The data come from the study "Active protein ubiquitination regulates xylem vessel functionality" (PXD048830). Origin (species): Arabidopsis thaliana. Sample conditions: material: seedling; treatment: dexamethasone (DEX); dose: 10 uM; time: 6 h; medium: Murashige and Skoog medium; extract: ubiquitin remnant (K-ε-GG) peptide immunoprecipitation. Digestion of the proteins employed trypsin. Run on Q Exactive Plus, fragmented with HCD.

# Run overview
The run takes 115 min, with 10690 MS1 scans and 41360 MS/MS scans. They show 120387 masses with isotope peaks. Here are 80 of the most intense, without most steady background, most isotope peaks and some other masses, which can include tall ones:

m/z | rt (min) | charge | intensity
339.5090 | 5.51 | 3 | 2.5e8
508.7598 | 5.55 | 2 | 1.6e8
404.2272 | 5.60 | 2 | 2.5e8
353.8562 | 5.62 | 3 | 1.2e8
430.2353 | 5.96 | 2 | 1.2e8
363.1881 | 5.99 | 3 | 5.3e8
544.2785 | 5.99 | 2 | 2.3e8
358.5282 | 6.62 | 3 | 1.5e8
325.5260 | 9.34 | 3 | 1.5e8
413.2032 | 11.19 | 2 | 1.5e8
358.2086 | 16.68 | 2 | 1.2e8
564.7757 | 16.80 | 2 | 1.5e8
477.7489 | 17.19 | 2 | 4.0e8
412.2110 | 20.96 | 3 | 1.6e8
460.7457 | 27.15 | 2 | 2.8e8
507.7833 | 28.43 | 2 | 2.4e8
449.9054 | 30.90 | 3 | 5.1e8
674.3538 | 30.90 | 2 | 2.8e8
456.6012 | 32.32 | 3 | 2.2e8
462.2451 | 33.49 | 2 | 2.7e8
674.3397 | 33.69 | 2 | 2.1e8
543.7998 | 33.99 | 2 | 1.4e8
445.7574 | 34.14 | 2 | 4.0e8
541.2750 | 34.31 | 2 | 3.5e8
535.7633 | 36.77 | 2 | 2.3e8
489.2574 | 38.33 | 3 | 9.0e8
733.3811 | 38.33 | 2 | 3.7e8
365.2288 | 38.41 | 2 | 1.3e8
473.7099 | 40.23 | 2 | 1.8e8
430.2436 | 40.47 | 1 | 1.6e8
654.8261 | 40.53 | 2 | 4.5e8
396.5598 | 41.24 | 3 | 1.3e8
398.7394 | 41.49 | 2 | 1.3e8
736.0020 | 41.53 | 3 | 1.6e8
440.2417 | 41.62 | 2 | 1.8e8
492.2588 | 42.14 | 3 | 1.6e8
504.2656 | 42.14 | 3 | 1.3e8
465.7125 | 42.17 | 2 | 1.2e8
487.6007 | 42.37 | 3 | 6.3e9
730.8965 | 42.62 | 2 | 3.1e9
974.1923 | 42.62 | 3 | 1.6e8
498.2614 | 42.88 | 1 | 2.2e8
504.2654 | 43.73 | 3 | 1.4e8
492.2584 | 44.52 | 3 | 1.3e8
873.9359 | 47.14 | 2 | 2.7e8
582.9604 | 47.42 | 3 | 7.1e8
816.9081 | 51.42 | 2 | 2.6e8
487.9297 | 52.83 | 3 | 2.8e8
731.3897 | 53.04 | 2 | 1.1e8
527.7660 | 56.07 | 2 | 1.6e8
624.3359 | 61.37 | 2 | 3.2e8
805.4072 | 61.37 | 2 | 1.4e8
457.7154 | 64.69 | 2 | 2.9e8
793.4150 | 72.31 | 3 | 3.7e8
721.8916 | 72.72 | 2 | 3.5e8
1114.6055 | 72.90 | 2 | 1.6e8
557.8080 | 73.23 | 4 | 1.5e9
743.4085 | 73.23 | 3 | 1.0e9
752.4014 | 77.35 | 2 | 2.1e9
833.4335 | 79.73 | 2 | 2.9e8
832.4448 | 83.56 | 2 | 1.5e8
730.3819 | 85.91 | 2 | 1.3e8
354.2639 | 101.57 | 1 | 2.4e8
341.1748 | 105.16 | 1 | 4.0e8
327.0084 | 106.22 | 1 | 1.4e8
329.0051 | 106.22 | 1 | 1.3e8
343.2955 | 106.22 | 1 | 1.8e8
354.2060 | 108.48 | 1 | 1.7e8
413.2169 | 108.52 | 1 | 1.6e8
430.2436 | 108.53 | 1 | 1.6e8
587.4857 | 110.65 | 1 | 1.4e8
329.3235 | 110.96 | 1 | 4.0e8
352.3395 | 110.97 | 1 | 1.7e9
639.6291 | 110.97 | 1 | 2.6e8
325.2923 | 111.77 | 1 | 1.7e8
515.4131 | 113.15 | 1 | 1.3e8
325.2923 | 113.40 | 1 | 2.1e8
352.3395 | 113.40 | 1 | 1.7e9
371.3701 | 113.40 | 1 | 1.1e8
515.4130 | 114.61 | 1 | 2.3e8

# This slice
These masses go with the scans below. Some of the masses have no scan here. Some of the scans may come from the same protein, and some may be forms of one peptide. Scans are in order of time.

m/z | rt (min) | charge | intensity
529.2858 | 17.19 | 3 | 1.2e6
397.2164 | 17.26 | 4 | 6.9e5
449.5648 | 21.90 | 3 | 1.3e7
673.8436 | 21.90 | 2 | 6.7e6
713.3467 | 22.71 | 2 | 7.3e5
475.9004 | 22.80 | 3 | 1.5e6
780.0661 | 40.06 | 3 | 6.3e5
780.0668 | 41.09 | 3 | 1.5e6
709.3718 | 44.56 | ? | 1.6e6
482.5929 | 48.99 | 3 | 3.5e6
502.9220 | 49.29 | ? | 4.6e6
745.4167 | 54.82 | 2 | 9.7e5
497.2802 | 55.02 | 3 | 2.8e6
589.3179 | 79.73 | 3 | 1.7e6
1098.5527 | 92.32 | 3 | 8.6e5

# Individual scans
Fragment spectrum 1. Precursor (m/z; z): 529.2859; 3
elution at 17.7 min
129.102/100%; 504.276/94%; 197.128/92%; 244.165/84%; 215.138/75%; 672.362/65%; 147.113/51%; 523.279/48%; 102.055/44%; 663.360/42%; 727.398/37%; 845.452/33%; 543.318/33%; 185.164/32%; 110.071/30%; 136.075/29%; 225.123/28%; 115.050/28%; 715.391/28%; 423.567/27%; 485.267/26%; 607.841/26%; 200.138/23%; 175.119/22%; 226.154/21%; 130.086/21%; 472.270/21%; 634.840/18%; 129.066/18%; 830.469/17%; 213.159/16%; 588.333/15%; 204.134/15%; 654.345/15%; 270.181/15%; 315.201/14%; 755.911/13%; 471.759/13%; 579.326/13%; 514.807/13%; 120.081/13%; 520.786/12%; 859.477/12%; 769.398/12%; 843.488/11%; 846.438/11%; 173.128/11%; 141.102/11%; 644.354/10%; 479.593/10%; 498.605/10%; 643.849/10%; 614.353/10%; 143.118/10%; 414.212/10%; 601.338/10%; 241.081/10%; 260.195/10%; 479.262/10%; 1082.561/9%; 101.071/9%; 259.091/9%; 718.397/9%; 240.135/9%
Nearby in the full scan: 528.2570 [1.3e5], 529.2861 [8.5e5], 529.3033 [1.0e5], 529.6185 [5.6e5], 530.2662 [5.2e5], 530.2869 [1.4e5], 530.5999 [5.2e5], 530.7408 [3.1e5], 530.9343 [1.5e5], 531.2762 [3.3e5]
Peak annotations:
| m/z | ion |
|---|---|
| 101.07 | immonium Q |
| 102.06 | a1 |
| 129.10 | y1-H2O |
| 130.09 | y1-NH3 |
| 147.11 | y1 |
| 215.14 | a2 |
| 225.12 | b2-H2O |
| 226.15 | y2-H2O |
| 244.17 | y2 |
| 523.28 | p-H2O(3+) |
| 543.32 | y8(2+) |
| 607.84 | y9(2+) |
| 614.35 | y5 |
| 663.36 | y10-H2O(2+) |
| 672.36 | y10(2+) |
| 715.39 | y6 |
| 843.49 | y7 |
Suggested sequence: EIEEK[GG]KTELQPK
Confidence: probable
Other contenders: EIEEKK[GG]TELQPK (outside chance)
Protein: Plasma membrane-associated cation-binding protein 1 (PCAP1, Q96262)

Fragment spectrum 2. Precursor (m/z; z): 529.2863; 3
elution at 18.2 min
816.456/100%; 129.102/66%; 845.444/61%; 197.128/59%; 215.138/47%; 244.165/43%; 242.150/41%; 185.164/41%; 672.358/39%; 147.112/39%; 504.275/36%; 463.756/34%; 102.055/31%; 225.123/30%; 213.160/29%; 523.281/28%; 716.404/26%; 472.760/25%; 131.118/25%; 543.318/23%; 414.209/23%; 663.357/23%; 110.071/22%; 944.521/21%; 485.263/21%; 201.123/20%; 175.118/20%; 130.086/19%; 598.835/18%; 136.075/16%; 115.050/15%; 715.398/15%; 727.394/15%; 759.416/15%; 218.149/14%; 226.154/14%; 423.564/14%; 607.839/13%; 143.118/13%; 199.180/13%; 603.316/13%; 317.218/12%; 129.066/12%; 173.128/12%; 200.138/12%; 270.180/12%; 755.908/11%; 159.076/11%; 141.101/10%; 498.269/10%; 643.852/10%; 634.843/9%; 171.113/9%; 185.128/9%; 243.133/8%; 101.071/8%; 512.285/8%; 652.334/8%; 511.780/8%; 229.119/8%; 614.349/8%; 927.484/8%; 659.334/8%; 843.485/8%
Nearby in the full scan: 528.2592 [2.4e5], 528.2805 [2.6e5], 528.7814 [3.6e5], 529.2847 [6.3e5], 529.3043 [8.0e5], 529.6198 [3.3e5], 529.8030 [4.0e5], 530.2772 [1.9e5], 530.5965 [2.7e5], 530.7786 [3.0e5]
Same precursor as scan 1. Recurring here: scan 1's y1, y2, y5, y6, y7, y8(2+), y9(2+) and y10(2+).
Peak annotations:
| m/z | ion |
|---|---|
| 101.07 | immonium Q |
| 102.06 | a1 |
| 129.10 | y1-H2O |
| 130.09 | y1-NH3 |
| 147.11 | y1 |
| 215.14 | a2 |
| 225.12 | b2-H2O |
| 226.15 | y2-H2O |
| 243.13 | b2 |
| 244.17 | y2 |
| 523.28 | p-H2O(3+) |
| 543.32 | y8(2+) |
| 598.84 | y9-H2O(2+) |
| 607.84 | y9(2+) |
| 614.35 | y5 |
| 663.36 | y10-H2O(2+) |
| 672.36 | y10(2+) |
| 715.40 | y6 |
| 843.49 | y7 |
Suggested sequence: EIEEK[GG]KTELQPK
Confidence: probable
Other contenders: EIEEKK[GG]TELQPK (outside chance)
Protein: Plasma membrane-associated cation-binding protein 1 (PCAP1, Q96262)

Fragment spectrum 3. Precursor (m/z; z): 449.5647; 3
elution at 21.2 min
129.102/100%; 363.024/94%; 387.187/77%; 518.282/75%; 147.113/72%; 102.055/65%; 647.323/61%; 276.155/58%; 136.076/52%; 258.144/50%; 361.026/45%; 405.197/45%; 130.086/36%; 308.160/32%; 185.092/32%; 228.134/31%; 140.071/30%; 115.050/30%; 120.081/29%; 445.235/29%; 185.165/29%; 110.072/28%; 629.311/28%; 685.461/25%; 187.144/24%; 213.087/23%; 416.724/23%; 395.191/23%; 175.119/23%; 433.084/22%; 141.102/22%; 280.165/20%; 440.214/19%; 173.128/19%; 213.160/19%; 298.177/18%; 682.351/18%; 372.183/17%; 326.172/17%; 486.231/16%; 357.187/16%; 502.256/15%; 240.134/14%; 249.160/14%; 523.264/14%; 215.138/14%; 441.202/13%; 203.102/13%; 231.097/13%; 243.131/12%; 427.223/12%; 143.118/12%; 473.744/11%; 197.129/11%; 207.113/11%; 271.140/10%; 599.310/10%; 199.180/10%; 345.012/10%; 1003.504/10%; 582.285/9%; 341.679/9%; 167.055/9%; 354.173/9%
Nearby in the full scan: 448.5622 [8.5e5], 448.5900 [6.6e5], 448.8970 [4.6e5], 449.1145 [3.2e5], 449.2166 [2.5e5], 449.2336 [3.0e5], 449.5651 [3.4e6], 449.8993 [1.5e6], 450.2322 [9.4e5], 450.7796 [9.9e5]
Peak annotations:
| m/z | ion |
|---|---|
| 102.06 | a1 |
| 129.10 | y1-H2O |
| 130.09 | y1-NH3 |
| 147.11 | y1 |
| 187.14 | internal TI-CO |
| 197.13 | internal TI-H2O |
| 203.10 | y3(2+) |
| 213.09 | b2-H2O |
| 215.14 | internal TI |
| 228.13 | internal IN |
| 231.10 | b2 |
| 243.13 | internal EI |
| 258.14 | y2-H2O |
| 276.16 | y2 |
| 326.17 | b3-H2O |
| 341.68 | b5-H2O(2+) |
| 357.19 | internal NK[GG] |
| 387.19 | y3-H2O |
| 405.20 | y3 |
| 440.21 | b4-H2O |
| 441.20 | b4-NH3 |
| 445.24 | y6(2+) |
| 486.23 | internal NK[GG]E |
| 502.26 | y7(2+) |
| 518.28 | y4 |
| 599.31 | internal INK[GG]E |
| 629.31 | y5-H2O |
| 647.32 | y5 |
| 682.35 | b5-H2O |
| 1003.50 | y7 |
Suggested sequence: ETINK[GG]EIEEK
Confidence: secure
Protein: Plasma membrane-associated cation-binding protein 1 (PCAP1, Q96262)

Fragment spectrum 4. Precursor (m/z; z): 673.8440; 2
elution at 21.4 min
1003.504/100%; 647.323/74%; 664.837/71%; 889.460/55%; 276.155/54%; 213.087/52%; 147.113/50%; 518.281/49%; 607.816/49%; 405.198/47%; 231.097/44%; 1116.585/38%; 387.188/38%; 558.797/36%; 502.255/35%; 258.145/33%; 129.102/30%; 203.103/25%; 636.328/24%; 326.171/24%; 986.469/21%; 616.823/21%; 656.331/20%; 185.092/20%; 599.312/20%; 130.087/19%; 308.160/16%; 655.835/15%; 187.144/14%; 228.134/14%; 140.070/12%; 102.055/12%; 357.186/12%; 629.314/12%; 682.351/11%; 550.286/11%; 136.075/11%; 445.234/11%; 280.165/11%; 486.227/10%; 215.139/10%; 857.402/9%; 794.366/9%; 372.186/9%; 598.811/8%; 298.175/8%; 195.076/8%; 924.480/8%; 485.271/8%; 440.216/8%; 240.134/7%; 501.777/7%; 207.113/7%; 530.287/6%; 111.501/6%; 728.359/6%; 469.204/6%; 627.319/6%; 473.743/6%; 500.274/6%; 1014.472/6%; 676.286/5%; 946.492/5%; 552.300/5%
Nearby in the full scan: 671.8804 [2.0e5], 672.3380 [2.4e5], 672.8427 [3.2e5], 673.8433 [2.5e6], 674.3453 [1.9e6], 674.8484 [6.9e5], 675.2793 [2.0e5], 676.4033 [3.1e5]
Same neutral mass as scan 3, at another charge and at about the same time. The peaks in common include that scan's y1, y2, y3, y4, y5, y6(2+), y7 and y7(2+).
Peak annotations:
| m/z | ion |
|---|---|
| 102.06 | a1 |
| 129.10 | y1-H2O |
| 130.09 | y1-NH3 |
| 147.11 | y1 |
| 187.14 | internal TI-CO |
| 203.10 | a2 |
| 213.09 | b2-H2O |
| 215.14 | internal TI |
| 228.13 | internal IN |
| 231.10 | b2 |
| 258.15 | y2-H2O |
| 276.16 | y2 |
| 326.17 | b3-H2O |
| 357.19 | internal NK[GG] |
| 372.19 | internal K[GG]E |
| 387.19 | y3-H2O |
| 405.20 | y3 |
| 440.22 | b4-H2O |
| 445.23 | y6(2+) |
| 485.27 | internal K[GG]EI |
| 486.23 | internal NK[GG]E |
| 500.27 | y4-H2O |
| 502.26 | y7(2+) |
| 518.28 | y4 |
| 550.29 | y8-NH3(2+) |
| 558.80 | y8(2+) |
| 599.31 | internal INK[GG]E |
| 629.31 | y5-H2O |
| 647.32 | y5 |
| 664.84 | p-H2O(2+) |
| 682.35 | b5-H2O |
| 889.46 | y6 |
| 924.48 | b7-H2O |
| 986.47 | y7-NH3 |
| 1003.50 | y7 |
| 1116.59 | y8 |
Suggested sequence: ETINK[GG]EIEEK
Confidence: secure
Protein: Plasma membrane-associated cation-binding protein 1 (PCAP1, Q96262)

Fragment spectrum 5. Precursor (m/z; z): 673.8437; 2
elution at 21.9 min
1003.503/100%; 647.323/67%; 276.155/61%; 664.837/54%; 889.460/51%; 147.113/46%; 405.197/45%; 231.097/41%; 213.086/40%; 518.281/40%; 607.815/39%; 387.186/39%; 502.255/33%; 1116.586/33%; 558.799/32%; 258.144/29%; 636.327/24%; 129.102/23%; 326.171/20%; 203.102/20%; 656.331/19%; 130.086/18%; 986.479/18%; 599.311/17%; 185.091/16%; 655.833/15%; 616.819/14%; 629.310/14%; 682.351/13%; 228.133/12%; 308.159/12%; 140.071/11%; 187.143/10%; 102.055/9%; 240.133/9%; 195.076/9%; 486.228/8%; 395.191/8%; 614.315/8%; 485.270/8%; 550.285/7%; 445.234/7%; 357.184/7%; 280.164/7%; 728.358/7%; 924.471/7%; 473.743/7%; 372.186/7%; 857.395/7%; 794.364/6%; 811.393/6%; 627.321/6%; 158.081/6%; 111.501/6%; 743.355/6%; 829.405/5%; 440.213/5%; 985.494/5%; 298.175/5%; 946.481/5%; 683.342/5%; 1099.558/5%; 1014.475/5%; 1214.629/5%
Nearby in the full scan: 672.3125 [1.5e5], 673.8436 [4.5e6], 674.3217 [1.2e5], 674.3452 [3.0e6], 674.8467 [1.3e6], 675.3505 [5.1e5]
The same neutral mass as scan 3, at another charge. The peaks in common include that scan's y1, y2, y3, y4, y5, y6(2+), y7 and y7(2+).
Peak annotations:
| m/z | ion |
|---|---|
| 102.06 | a1 |
| 129.10 | y1-H2O |
| 130.09 | y1-NH3 |
| 147.11 | y1 |
| 203.10 | a2 |
| 213.09 | b2-H2O |
| 228.13 | internal IN |
| 231.10 | b2 |
| 258.14 | y2-H2O |
| 276.16 | y2 |
| 326.17 | b3-H2O |
| 372.19 | internal K[GG]E |
| 387.19 | y3-H2O |
| 405.20 | y3 |
| 440.21 | b4-H2O |
| 445.23 | y6(2+) |
| 485.27 | internal K[GG]EI |
| 486.23 | internal NK[GG]E |
| 502.26 | y7(2+) |
| 518.28 | y4 |
| 550.29 | y8-NH3(2+) |
| 558.80 | y8(2+) |
| 599.31 | internal INK[GG]E |
| 614.32 | internal K[GG]EIE |
| 629.31 | y5-H2O |
| 647.32 | y5 |
| 664.84 | p-H2O(2+) |
| 682.35 | b5-H2O |
| 811.39 | b6-H2O |
| 829.41 | b6 |
| 889.46 | y6 |
| 924.47 | b7-H2O |
| 985.49 | y7-H2O |
| 986.48 | y7-NH3 |
| 1003.50 | y7 |
| 1099.56 | y8-NH3 |
| 1116.59 | y8 |
Suggested sequence: ETINK[GG]EIEEK
Confidence: secure
Protein: Plasma membrane-associated cation-binding protein 1 (PCAP1, Q96262)

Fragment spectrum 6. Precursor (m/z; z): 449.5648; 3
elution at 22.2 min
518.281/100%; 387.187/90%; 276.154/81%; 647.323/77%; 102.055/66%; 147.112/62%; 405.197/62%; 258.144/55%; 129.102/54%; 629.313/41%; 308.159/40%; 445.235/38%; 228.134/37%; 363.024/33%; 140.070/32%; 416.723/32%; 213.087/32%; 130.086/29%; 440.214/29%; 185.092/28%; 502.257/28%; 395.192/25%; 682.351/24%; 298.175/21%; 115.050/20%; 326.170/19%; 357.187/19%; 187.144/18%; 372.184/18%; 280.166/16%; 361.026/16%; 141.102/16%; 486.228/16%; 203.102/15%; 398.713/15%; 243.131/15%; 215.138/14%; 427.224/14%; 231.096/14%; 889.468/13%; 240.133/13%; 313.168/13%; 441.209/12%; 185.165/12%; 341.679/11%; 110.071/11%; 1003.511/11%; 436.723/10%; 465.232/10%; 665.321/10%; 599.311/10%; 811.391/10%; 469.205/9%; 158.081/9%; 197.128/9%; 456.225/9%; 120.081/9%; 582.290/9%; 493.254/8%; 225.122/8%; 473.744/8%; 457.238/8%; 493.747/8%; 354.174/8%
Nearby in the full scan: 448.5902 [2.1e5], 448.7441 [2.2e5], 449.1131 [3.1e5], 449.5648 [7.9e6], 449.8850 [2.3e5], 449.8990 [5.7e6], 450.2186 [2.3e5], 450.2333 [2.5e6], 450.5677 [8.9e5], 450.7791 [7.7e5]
The same neutral mass as scan 5, at another charge and at about the same time. Recurring here: scan 5's y2, y3, y4, y5, y6, y6(2+), y7 and y7(2+).
Peak annotations:
| m/z | ion |
|---|---|
| 102.06 | a1 |
| 129.10 | y1-H2O |
| 130.09 | y1-NH3 |
| 147.11 | y1 |
| 187.14 | internal TI-CO |
| 197.13 | internal TI-H2O |
| 203.10 | y3(2+) |
| 213.09 | b2-H2O |
| 215.14 | internal TI |
| 225.12 | internal EI-H2O |
| 228.13 | internal IN |
| 231.10 | b2 |
| 243.13 | internal EI |
| 258.14 | y2-H2O |
| 276.15 | y2 |
| 326.17 | b3-H2O |
| 341.68 | b5-H2O(2+) |
| 354.17 | internal K[GG]E-H2O |
| 357.19 | internal NK[GG] |
| 372.18 | internal K[GG]E |
| 387.19 | y3-H2O |
| 405.20 | y3 |
| 436.72 | y6-NH3(2+) |
| 440.21 | b4-H2O |
| 445.24 | y6(2+) |
| 486.23 | internal NK[GG]E |
| 493.25 | y7-H2O(2+) |
| 493.75 | y7-NH3(2+) |
| 502.26 | y7(2+) |
| 518.28 | y4 |
| 599.31 | internal INK[GG]E |
| 629.31 | y5-H2O |
| 647.32 | y5 |
| 682.35 | b5-H2O |
| 811.39 | b6-H2O |
| 889.47 | y6 |
| 1003.51 | y7 |
Suggested sequence: ETINK[GG]EIEEK
Confidence: secure
Protein: Plasma membrane-associated cation-binding protein 1 (PCAP1, Q96262)

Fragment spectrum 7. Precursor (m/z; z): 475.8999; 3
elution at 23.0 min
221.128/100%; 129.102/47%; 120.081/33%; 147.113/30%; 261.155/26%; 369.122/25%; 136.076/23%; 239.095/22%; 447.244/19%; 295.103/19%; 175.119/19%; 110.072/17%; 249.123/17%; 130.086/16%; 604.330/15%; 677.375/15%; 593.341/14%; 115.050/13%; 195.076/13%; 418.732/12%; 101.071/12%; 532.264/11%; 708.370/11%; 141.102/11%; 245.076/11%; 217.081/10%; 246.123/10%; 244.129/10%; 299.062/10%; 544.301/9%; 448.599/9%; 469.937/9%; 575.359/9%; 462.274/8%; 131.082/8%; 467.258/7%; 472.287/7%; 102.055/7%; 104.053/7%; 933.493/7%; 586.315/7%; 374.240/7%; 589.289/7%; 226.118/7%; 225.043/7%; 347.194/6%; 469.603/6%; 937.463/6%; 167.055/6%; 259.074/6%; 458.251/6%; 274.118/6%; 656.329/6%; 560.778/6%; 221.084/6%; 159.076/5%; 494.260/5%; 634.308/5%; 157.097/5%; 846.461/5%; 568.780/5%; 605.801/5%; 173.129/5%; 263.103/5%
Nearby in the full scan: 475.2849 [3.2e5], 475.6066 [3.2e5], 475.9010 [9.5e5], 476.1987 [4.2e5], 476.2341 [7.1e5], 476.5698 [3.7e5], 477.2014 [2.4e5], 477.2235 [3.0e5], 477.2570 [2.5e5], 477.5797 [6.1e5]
Peak annotations:
| m/z | ion |
|---|---|
| 102.06 | immonium E |
| 120.08 | immonium F |
| 129.10 | y1-H2O |
| 130.09 | y1-NH3 |
| 131.08 | y2(2+) |
| 147.11 | y1 |
| 221.13 | a2 |
| 244.13 | y2-NH3 |
| 249.12 | b2 |
| 261.16 | y2 |
| 374.24 | y3 |
| 458.25 | y7-H2O(2+) |
| 467.26 | y7(2+) |
| 586.32 | y5-H2O |
| 589.29 | y9(2+) |
| 604.33 | y5 |
| 846.46 | y6 |
| 933.49 | y7 |
Suggested sequence: TFDESK[GG]ETINK
Confidence: secure
Protein: Plasma membrane-associated cation-binding protein 1 (PCAP1, Q96262)

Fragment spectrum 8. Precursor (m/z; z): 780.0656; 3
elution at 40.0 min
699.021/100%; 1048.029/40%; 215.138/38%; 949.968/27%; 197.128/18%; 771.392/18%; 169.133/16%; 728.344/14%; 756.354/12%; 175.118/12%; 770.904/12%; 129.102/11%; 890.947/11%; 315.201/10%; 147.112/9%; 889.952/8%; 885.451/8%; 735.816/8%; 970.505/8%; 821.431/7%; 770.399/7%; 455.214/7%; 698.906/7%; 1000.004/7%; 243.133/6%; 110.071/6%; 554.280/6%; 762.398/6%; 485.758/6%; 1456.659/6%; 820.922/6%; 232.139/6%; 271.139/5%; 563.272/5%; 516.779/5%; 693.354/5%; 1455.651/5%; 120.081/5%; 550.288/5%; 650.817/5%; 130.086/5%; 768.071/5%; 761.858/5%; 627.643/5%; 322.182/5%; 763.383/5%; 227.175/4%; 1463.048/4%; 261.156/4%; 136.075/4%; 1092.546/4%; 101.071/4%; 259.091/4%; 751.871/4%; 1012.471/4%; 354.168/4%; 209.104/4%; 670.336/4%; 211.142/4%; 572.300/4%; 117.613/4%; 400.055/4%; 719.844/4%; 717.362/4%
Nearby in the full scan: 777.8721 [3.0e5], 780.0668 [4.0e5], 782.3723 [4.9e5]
Peak annotations:
| m/z | ion |
|---|---|
| 129.10 | y1-H2O |
| 130.09 | y1-NH3 |
| 147.11 | y1 |
| 215.14 | a2 |
| 243.13 | b2 |
| 315.20 | y3 |
| 455.21 | internal PVEE |
| 485.76 | y9(2+) |
| 550.29 | y10(2+) |
| 554.28 | internal PVEEV |
| 699.02 | y18(3+) |
| 762.40 | y13-H2O(2+) |
| 771.39 | y13(2+) |
| 820.92 | y14(2+) |
| 821.43 | y14(2+) iso1 |
| 885.45 | y15(2+) |
| 949.97 | y16(2+) |
| 970.51 | y9 |
| 1048.03 | y18(2+) |
| 1092.55 | b9-NH3 |
Suggested sequence: EIPVEEVK[GG]AEEPAKTEEPAK with an M+1 precursor
Confidence: probable
Protein: Plasma membrane-associated cation-binding protein 1 (PCAP1, Q96262)

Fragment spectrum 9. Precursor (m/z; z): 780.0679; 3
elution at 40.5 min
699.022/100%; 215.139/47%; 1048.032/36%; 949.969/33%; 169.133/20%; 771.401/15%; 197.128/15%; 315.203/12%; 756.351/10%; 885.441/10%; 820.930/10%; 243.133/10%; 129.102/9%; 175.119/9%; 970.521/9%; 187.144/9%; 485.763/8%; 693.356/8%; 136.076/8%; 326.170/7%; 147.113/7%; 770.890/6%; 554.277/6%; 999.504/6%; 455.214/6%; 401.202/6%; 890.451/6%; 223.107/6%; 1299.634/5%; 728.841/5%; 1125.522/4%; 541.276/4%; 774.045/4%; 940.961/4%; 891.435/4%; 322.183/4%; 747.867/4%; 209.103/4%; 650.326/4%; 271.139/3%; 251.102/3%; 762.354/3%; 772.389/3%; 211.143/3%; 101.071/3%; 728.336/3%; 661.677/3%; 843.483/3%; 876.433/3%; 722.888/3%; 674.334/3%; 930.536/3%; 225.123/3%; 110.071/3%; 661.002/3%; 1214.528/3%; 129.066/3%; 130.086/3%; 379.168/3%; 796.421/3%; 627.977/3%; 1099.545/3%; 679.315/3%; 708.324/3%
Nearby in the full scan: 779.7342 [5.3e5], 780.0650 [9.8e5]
Peak annotations:
| m/z | ion |
|---|---|
| 129.10 | y1-H2O |
| 130.09 | y1-NH3 |
| 147.11 | y1 |
| 169.13 | internal PV-CO |
| 197.13 | internal PV |
| 211.14 | internal IP |
| 215.14 | a2 |
| 225.12 | b2-H2O |
| 243.13 | b2 |
| 315.20 | y3 |
| 326.17 | internal PVE |
| 455.21 | internal PVEE |
| 485.76 | y9(2+) |
| 541.28 | y10-H2O(2+) |
| 554.28 | internal PVEEV |
| 650.33 | y12(2+) |
| 674.33 | y6 |
| 699.02 | y18(3+) |
| 771.40 | y13(2+) |
| 774.05 | p-NH3(3+) |
| 796.42 | internal PVEEVK[GG] |
| 820.93 | y14(2+) |
| 876.43 | y15-H2O(2+) |
| 885.44 | y15(2+) |
| 940.96 | y16-H2O(2+) |
| 949.97 | y16(2+) |
| 970.52 | y9 |
| 999.50 | y17(2+) |
| 1048.03 | y18(2+) |
| 1299.63 | y12 |
Suggested sequence: EIPVEEVK[GG]AEEPAKTEEPAK with an M+1 precursor
Confidence: secure
Protein: Plasma membrane-associated cation-binding protein 1 (PCAP1, Q96262)

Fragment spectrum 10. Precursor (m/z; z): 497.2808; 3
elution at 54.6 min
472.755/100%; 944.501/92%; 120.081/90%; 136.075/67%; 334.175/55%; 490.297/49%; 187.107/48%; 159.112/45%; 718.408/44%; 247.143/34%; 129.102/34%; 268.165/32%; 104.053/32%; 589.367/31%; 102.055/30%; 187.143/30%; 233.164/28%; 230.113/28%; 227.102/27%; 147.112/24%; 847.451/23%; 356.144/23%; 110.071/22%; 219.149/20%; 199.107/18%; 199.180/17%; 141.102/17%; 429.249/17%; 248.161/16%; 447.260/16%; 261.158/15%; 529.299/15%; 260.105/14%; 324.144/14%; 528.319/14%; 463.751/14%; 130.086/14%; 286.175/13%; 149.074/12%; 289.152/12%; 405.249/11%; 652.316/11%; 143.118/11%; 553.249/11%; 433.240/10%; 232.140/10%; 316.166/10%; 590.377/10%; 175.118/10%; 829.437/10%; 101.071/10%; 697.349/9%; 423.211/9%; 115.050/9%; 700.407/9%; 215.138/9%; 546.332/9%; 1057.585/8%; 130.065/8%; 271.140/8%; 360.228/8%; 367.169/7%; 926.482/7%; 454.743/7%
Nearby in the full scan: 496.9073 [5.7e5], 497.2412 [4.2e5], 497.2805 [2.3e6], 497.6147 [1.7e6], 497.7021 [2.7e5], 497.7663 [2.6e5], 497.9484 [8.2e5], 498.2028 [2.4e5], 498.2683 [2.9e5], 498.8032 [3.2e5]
Peak annotations:
| m/z | ion |
|---|---|
| 102.06 | immonium E |
| 120.08 | immonium F |
| 129.10 | y1-H2O |
| 130.09 | y1-NH3 |
| 147.11 | y1 |
| 159.11 | a2 |
| 187.11 | b2 |
| 199.11 | internal PE-CO |
| 219.15 | internal VF-CO |
| 227.10 | internal PE |
| 233.16 | internal FL-CO |
| 247.14 | internal VF |
| 248.16 | y2 |
| 261.16 | internal FL |
| 268.17 | b3-H2O |
| 286.18 | b3 |
| 316.17 | internal SVF-H2O |
| 334.18 | internal SVF |
| 356.14 | internal PEE |
| 360.23 | internal VFL |
| 405.25 | a4 |
| 433.24 | b4 |
| 447.26 | internal SVFL |
| 463.75 | y7-H2O(2+) |
| 472.76 | y7(2+) |
| 490.30 | y3 |
| 528.32 | b5-H2O |
| 529.30 | y8(2+) |
| 546.33 | b5 |
| 589.37 | y4 |
| 697.35 | internal PEEVK[GG] |
| 718.41 | y5 |
| 829.44 | y6-H2O |
| 847.45 | y6 |
| 944.50 | y7 |
| 1057.59 | y8 |
Suggested sequence: VSVFLPEEVK[GG]TK
Confidence: secure
Protein: Plasma membrane-associated cation-binding protein 1 (PCAP1, Q96262)

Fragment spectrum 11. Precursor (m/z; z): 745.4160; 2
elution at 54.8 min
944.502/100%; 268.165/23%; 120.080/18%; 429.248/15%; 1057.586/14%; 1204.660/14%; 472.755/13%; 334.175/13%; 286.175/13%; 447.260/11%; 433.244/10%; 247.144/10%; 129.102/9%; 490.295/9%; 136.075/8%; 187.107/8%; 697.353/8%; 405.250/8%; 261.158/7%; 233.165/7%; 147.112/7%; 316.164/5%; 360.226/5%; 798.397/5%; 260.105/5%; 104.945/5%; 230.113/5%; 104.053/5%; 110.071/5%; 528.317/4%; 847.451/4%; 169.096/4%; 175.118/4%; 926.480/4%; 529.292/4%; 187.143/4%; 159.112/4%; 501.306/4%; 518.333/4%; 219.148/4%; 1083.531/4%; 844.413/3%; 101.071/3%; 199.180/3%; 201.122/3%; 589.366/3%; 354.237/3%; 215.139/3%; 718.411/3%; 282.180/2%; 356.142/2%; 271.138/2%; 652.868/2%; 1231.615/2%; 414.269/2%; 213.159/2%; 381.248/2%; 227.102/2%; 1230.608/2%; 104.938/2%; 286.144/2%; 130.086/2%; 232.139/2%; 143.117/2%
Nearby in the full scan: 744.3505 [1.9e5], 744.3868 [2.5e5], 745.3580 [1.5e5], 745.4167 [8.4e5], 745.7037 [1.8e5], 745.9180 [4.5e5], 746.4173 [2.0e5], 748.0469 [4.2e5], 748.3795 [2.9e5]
The same neutral mass as scan 10, at another charge and at about the same time. Recurring here: scan 10's y3, y4, y5, y6, y7, y7(2+), y8 and y8(2+).
Peak annotations:
| m/z | ion |
|---|---|
| 120.08 | immonium F |
| 129.10 | y1-H2O |
| 130.09 | y1-NH3 |
| 147.11 | y1 |
| 159.11 | a2 |
| 169.10 | b2-H2O |
| 187.11 | b2 |
| 219.15 | internal VF-CO |
| 227.10 | internal PE |
| 233.17 | internal FL-CO |
| 247.14 | internal VF |
| 261.16 | internal FL |
| 268.17 | b3-H2O |
| 286.18 | b3 |
| 316.16 | internal SVF-H2O |
| 334.18 | internal SVF |
| 356.14 | internal PEE |
| 360.23 | internal VFL |
| 405.25 | a4 |
| 433.24 | b4 |
| 447.26 | internal SVFL |
| 472.76 | y7(2+) |
| 490.30 | y3 |
| 528.32 | b5-H2O |
| 529.29 | y8(2+) |
| 589.37 | y4 |
| 697.35 | internal PEEVK[GG] |
| 718.41 | y5 |
| 798.40 | internal PEEVK[GG]T |
| 847.45 | y6 |
| 944.50 | y7 |
| 1057.59 | y8 |
| 1204.66 | y9 |
Suggested sequence: VSVFLPEEVK[GG]TK
Confidence: secure
Protein: Plasma membrane-associated cation-binding protein 1 (PCAP1, Q96262)

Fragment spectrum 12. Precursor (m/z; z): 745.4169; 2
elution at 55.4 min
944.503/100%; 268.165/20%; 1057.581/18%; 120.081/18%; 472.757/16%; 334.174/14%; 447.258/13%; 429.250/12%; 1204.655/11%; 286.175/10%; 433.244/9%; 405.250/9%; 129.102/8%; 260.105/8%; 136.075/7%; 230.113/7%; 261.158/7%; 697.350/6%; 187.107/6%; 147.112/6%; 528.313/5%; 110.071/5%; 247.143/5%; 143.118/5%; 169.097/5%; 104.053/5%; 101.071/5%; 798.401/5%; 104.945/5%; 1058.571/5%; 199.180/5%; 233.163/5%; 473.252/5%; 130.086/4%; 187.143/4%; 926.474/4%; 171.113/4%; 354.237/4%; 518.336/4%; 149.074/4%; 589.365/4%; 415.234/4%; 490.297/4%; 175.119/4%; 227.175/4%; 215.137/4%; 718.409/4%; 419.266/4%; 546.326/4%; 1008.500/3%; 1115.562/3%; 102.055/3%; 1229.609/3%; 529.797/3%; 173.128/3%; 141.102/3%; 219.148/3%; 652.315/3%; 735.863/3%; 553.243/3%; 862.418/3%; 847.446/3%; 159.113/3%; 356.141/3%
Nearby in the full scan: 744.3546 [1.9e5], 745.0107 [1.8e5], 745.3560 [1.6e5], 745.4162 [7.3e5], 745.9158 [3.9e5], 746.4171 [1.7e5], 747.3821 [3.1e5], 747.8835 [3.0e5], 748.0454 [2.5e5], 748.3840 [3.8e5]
The same neutral mass as scan 10, in a different charge state. The peaks in common include scan 10's y1, y3, y4, y5, y6, y7, y7(2+) and y8.
Peak annotations:
| m/z | ion |
|---|---|
| 102.06 | immonium E |
| 120.08 | immonium F |
| 129.10 | y1-H2O |
| 130.09 | y1-NH3 |
| 147.11 | y1 |
| 159.11 | a2 |
| 169.10 | b2-H2O |
| 187.11 | b2 |
| 219.15 | internal VF-CO |
| 233.16 | internal FL-CO |
| 247.14 | internal VF |
| 261.16 | internal FL |
| 268.17 | b3-H2O |
| 286.18 | b3 |
| 334.17 | internal SVF |
| 356.14 | internal PEE |
| 405.25 | a4 |
| 415.23 | b4-H2O |
| 433.24 | b4 |
| 447.26 | internal SVFL |
| 472.76 | y7(2+) |
| 490.30 | y3 |
| 518.34 | a5 |
| 528.31 | b5-H2O |
| 546.33 | b5 |
| 589.37 | y4 |
| 697.35 | internal PEEVK[GG] |
| 718.41 | y5 |
| 798.40 | internal PEEVK[GG]T |
| 847.45 | y6 |
| 944.50 | y7 |
| 1057.58 | y8 |
| 1204.66 | y9 |
Suggested sequence: VSVFLPEEVK[GG]TK
Confidence: secure
Protein: Plasma membrane-associated cation-binding protein 1 (PCAP1, Q96262)

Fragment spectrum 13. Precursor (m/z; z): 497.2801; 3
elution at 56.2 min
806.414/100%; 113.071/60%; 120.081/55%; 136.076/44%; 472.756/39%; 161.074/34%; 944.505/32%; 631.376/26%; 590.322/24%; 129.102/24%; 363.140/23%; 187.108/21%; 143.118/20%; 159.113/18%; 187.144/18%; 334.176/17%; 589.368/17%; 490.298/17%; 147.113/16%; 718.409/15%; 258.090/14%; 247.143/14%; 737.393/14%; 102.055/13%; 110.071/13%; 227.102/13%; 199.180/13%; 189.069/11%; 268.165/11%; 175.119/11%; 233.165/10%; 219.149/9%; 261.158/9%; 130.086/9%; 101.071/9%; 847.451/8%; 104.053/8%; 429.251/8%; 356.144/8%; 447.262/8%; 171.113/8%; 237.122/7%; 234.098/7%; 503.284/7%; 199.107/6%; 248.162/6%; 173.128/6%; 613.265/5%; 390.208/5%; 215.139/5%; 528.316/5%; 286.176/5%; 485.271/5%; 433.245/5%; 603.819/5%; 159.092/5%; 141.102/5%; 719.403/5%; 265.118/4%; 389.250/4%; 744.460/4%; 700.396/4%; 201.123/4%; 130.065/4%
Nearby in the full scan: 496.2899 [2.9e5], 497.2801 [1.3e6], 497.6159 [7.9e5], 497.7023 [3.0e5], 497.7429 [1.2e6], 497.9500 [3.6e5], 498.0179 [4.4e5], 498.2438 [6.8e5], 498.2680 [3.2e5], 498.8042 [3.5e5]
The same neutral mass as scan 12, at another charge. Shared peaks include that scan's b4, y1, y3, y4, y5, y6, y7 and y7(2+).
Peak annotations:
| m/z | ion |
|---|---|
| 102.06 | immonium E |
| 120.08 | immonium F |
| 129.10 | y1-H2O |
| 130.09 | y1-NH3 |
| 147.11 | y1 |
| 159.11 | a2 |
| 187.11 | b2 |
| 248.16 | y2 |
| 268.17 | b3-H2O |
| 286.18 | b3 |
| 334.18 | internal SVF |
| 356.14 | internal PEE |
| 433.25 | b4 |
| 447.26 | internal SVFL |
| 472.76 | y7(2+) |
| 490.30 | y3 |
| 528.32 | b5-H2O |
| 589.37 | y4 |
| 700.40 | y5-H2O |
| 718.41 | y5 |
| 847.45 | y6 |
| 944.51 | y7 |
Suggested sequence: VSVFLPEEVK[GG]TK
Confidence: secure
Protein: Plasma membrane-associated cation-binding protein 1 (PCAP1, Q96262)

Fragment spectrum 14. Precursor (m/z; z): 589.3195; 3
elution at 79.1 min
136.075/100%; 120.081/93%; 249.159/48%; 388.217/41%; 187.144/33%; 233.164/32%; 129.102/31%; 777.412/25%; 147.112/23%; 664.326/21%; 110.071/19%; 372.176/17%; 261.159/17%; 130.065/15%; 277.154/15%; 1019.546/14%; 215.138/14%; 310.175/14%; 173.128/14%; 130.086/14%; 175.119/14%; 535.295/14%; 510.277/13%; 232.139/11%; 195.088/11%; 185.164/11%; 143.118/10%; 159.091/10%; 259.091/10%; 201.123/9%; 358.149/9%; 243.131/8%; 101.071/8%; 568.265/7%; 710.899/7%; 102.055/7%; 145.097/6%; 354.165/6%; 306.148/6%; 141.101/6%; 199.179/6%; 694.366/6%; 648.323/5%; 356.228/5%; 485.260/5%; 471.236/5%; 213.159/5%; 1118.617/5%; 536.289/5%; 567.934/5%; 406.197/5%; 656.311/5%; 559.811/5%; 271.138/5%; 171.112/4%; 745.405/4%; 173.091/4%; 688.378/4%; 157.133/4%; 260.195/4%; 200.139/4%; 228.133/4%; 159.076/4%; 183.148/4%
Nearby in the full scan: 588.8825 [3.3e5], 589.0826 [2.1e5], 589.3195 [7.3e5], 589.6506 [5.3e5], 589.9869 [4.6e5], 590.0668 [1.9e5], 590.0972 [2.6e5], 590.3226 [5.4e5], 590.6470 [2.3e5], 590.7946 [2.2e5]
Peak annotations:
| m/z | ion |
|---|---|
| 102.06 | immonium E |
| 120.08 | immonium F |
| 129.10 | y1-H2O |
| 130.09 | y1-NH3 |
| 136.08 | immonium Y |
| 147.11 | y1 |
| 185.16 | internal LV-CO |
| 213.16 | internal LV |
| 215.14 | internal LE-CO |
| 243.13 | internal LE |
| 249.16 | a2 |
| 259.09 | internal EE |
| 277.15 | b2 |
| 354.17 | internal LEE-H2O |
| 356.23 | internal K[GG]I |
| 372.18 | internal LEE |
| 388.22 | y4 |
| 406.20 | b3 |
| 485.26 | internal LEEL |
| 510.28 | y8(2+) |
| 559.81 | y9(2+) |
| 648.32 | b5 |
| 664.33 | y6 |
| 777.41 | y7 |
| 1019.55 | y8 |
| 1118.62 | y9 |
Suggested sequence: YLEELVK[GG]IEFPGSK
Confidence: secure
Protein: Plasma membrane-associated cation-binding protein 1 (PCAP1, Q96262)

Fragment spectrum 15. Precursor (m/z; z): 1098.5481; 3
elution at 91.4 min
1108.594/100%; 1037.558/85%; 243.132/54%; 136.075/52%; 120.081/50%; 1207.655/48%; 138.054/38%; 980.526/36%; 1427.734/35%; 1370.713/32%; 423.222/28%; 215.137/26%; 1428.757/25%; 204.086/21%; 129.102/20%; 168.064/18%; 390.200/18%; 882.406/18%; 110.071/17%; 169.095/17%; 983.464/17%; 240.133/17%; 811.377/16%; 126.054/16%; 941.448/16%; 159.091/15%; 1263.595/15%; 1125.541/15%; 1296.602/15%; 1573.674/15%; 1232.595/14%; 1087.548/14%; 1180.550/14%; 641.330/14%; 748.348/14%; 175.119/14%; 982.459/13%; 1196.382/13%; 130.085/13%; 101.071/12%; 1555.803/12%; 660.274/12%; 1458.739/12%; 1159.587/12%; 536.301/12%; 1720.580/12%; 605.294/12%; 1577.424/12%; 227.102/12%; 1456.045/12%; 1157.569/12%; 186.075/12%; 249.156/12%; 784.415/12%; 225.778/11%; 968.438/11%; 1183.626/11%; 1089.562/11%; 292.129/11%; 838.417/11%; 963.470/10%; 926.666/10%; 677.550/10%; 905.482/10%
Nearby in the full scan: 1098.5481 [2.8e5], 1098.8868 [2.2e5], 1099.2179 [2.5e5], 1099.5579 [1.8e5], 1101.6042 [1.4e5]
Peak annotations:
| m/z | ion |
|---|---|
| 120.08 | immonium F |
| 129.10 | y1-H2O |
| 130.09 | y1-NH3 |
| 136.08 | immonium Y |
| 215.14 | a2 |
| 243.13 | b2 |
| 292.13 | internal SFG |
| 390.20 | b3 |
| 423.22 | y3 |
| 536.30 | y4 |
| 784.42 | y6 |
| 980.53 | y8 |
| 1037.56 | y9 |
| 1108.59 | y10 |
| 1157.57 | b23(2+) |
| 1207.66 | y11 |
| 1370.71 | y12 |
| 1427.73 | y13 |
| 1555.80 | y15 |
Suggested sequence: IEFPGSK[GG]AVSEASSSFGAGYVAGPVTFIFEK
Confidence: probable
Protein: Plasma membrane-associated cation-binding protein 1 (PCAP1, Q96262)

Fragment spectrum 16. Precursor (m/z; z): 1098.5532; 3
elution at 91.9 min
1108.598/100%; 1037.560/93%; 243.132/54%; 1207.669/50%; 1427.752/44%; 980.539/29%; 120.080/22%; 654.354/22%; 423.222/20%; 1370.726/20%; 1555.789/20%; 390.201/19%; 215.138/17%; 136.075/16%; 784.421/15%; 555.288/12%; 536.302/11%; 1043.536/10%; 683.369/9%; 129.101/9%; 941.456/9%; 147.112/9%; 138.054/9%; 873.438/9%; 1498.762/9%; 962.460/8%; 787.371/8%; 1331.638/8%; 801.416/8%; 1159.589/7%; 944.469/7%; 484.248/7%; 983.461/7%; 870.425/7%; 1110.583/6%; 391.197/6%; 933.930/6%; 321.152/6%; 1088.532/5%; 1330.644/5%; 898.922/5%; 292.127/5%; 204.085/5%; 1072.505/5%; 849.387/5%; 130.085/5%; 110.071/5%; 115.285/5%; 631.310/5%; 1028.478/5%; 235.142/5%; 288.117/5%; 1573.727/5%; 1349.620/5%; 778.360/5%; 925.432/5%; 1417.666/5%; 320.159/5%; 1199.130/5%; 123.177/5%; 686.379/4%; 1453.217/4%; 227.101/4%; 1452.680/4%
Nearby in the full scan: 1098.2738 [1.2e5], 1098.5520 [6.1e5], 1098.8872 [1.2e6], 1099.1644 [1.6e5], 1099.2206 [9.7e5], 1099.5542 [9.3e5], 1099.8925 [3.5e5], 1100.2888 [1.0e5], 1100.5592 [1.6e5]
The same precursor as scan 15. The peaks in common include scan 15's y6, y8, y9, y10, y11, y12, y13 and y15.
Peak annotations:
| m/z | ion |
|---|---|
| 120.08 | immonium F |
| 129.10 | y1-H2O |
| 130.09 | y1-NH3 |
| 136.08 | immonium Y |
| 147.11 | y1 |
| 215.14 | a2 |
| 243.13 | b2 |
| 288.12 | internal SEA |
| 292.13 | internal SFG |
| 320.16 | internal GYV |
| 390.20 | b3 |
| 391.20 | internal AGYV |
| 423.22 | y3 |
| 484.25 | internal PGSK[GG] |
| 536.30 | y4 |
| 555.29 | internal PGSK[GG]A |
| 631.31 | b6 |
| 654.35 | internal PGSK[GG]AV |
| 683.37 | y5 |
| 784.42 | y6 |
| 787.37 | b15-H2O(2+) |
| 873.44 | b7 |
| 925.43 | b18-NH3(2+) |
| 933.93 | b18(2+) |
| 944.47 | b8 |
| 962.46 | b19(2+) |
| 980.54 | y8 |
| 1037.56 | y9 |
| 1043.54 | b9 |
| 1108.60 | y10 |
| 1207.67 | y11 |
| 1330.64 | b12 |
| 1331.64 | b12 iso1 |
| 1370.73 | y12 |
| 1417.67 | b13 |
| 1427.75 | y13 |
| 1498.76 | y14 |
| 1555.79 | y15 |
| 1573.73 | b15-H2O |
Suggested sequence: IEFPGSK[GG]AVSEASSSFGAGYVAGPVTFIFEK
Confidence: secure
Protein: Plasma membrane-associated cation-binding protein 1 (PCAP1, Q96262)

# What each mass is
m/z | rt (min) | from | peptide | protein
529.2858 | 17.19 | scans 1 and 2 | EIEEK[GG]KTELQPK (site uncertain) | PCAP1
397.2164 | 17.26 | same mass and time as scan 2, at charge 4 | EIEEK[GG]KTELQPK (site uncertain) | PCAP1
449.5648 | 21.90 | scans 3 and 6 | ETINK[GG]EIEEK | PCAP1
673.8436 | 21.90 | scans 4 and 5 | ETINK[GG]EIEEK | PCAP1
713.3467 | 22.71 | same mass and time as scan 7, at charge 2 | TFDESK[GG]ETINK | PCAP1
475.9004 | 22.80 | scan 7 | TFDESK[GG]ETINK | PCAP1
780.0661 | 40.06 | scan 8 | EIPVEEVK[GG]AEEPAKTEEPAK with an M+1 precursor | PCAP1
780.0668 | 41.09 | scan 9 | EIPVEEVK[GG]AEEPAKTEEPAK with an M+1 precursor | PCAP1
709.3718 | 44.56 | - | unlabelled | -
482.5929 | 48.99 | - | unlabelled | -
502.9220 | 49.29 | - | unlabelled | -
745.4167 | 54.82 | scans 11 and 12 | VSVFLPEEVK[GG]TK | PCAP1
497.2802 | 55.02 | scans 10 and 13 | VSVFLPEEVK[GG]TK | PCAP1
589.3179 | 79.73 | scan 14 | YLEELVK[GG]IEFPGSK | PCAP1
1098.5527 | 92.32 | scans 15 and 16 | IEFPGSK[GG]AVSEASSSFGAGYVAGPVTFIFEK | PCAP1

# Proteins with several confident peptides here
- Scans 1, 2, 3, 4, 5, 6, 7, 8, 9, 10, 11, 12, 13, 14, 15 and 16: 7 peptides of Plasma membrane-associated cation-binding protein 1 (PCAP1, Q96262). These scans cover residues 32-54 and 88-157 of its 225 residues.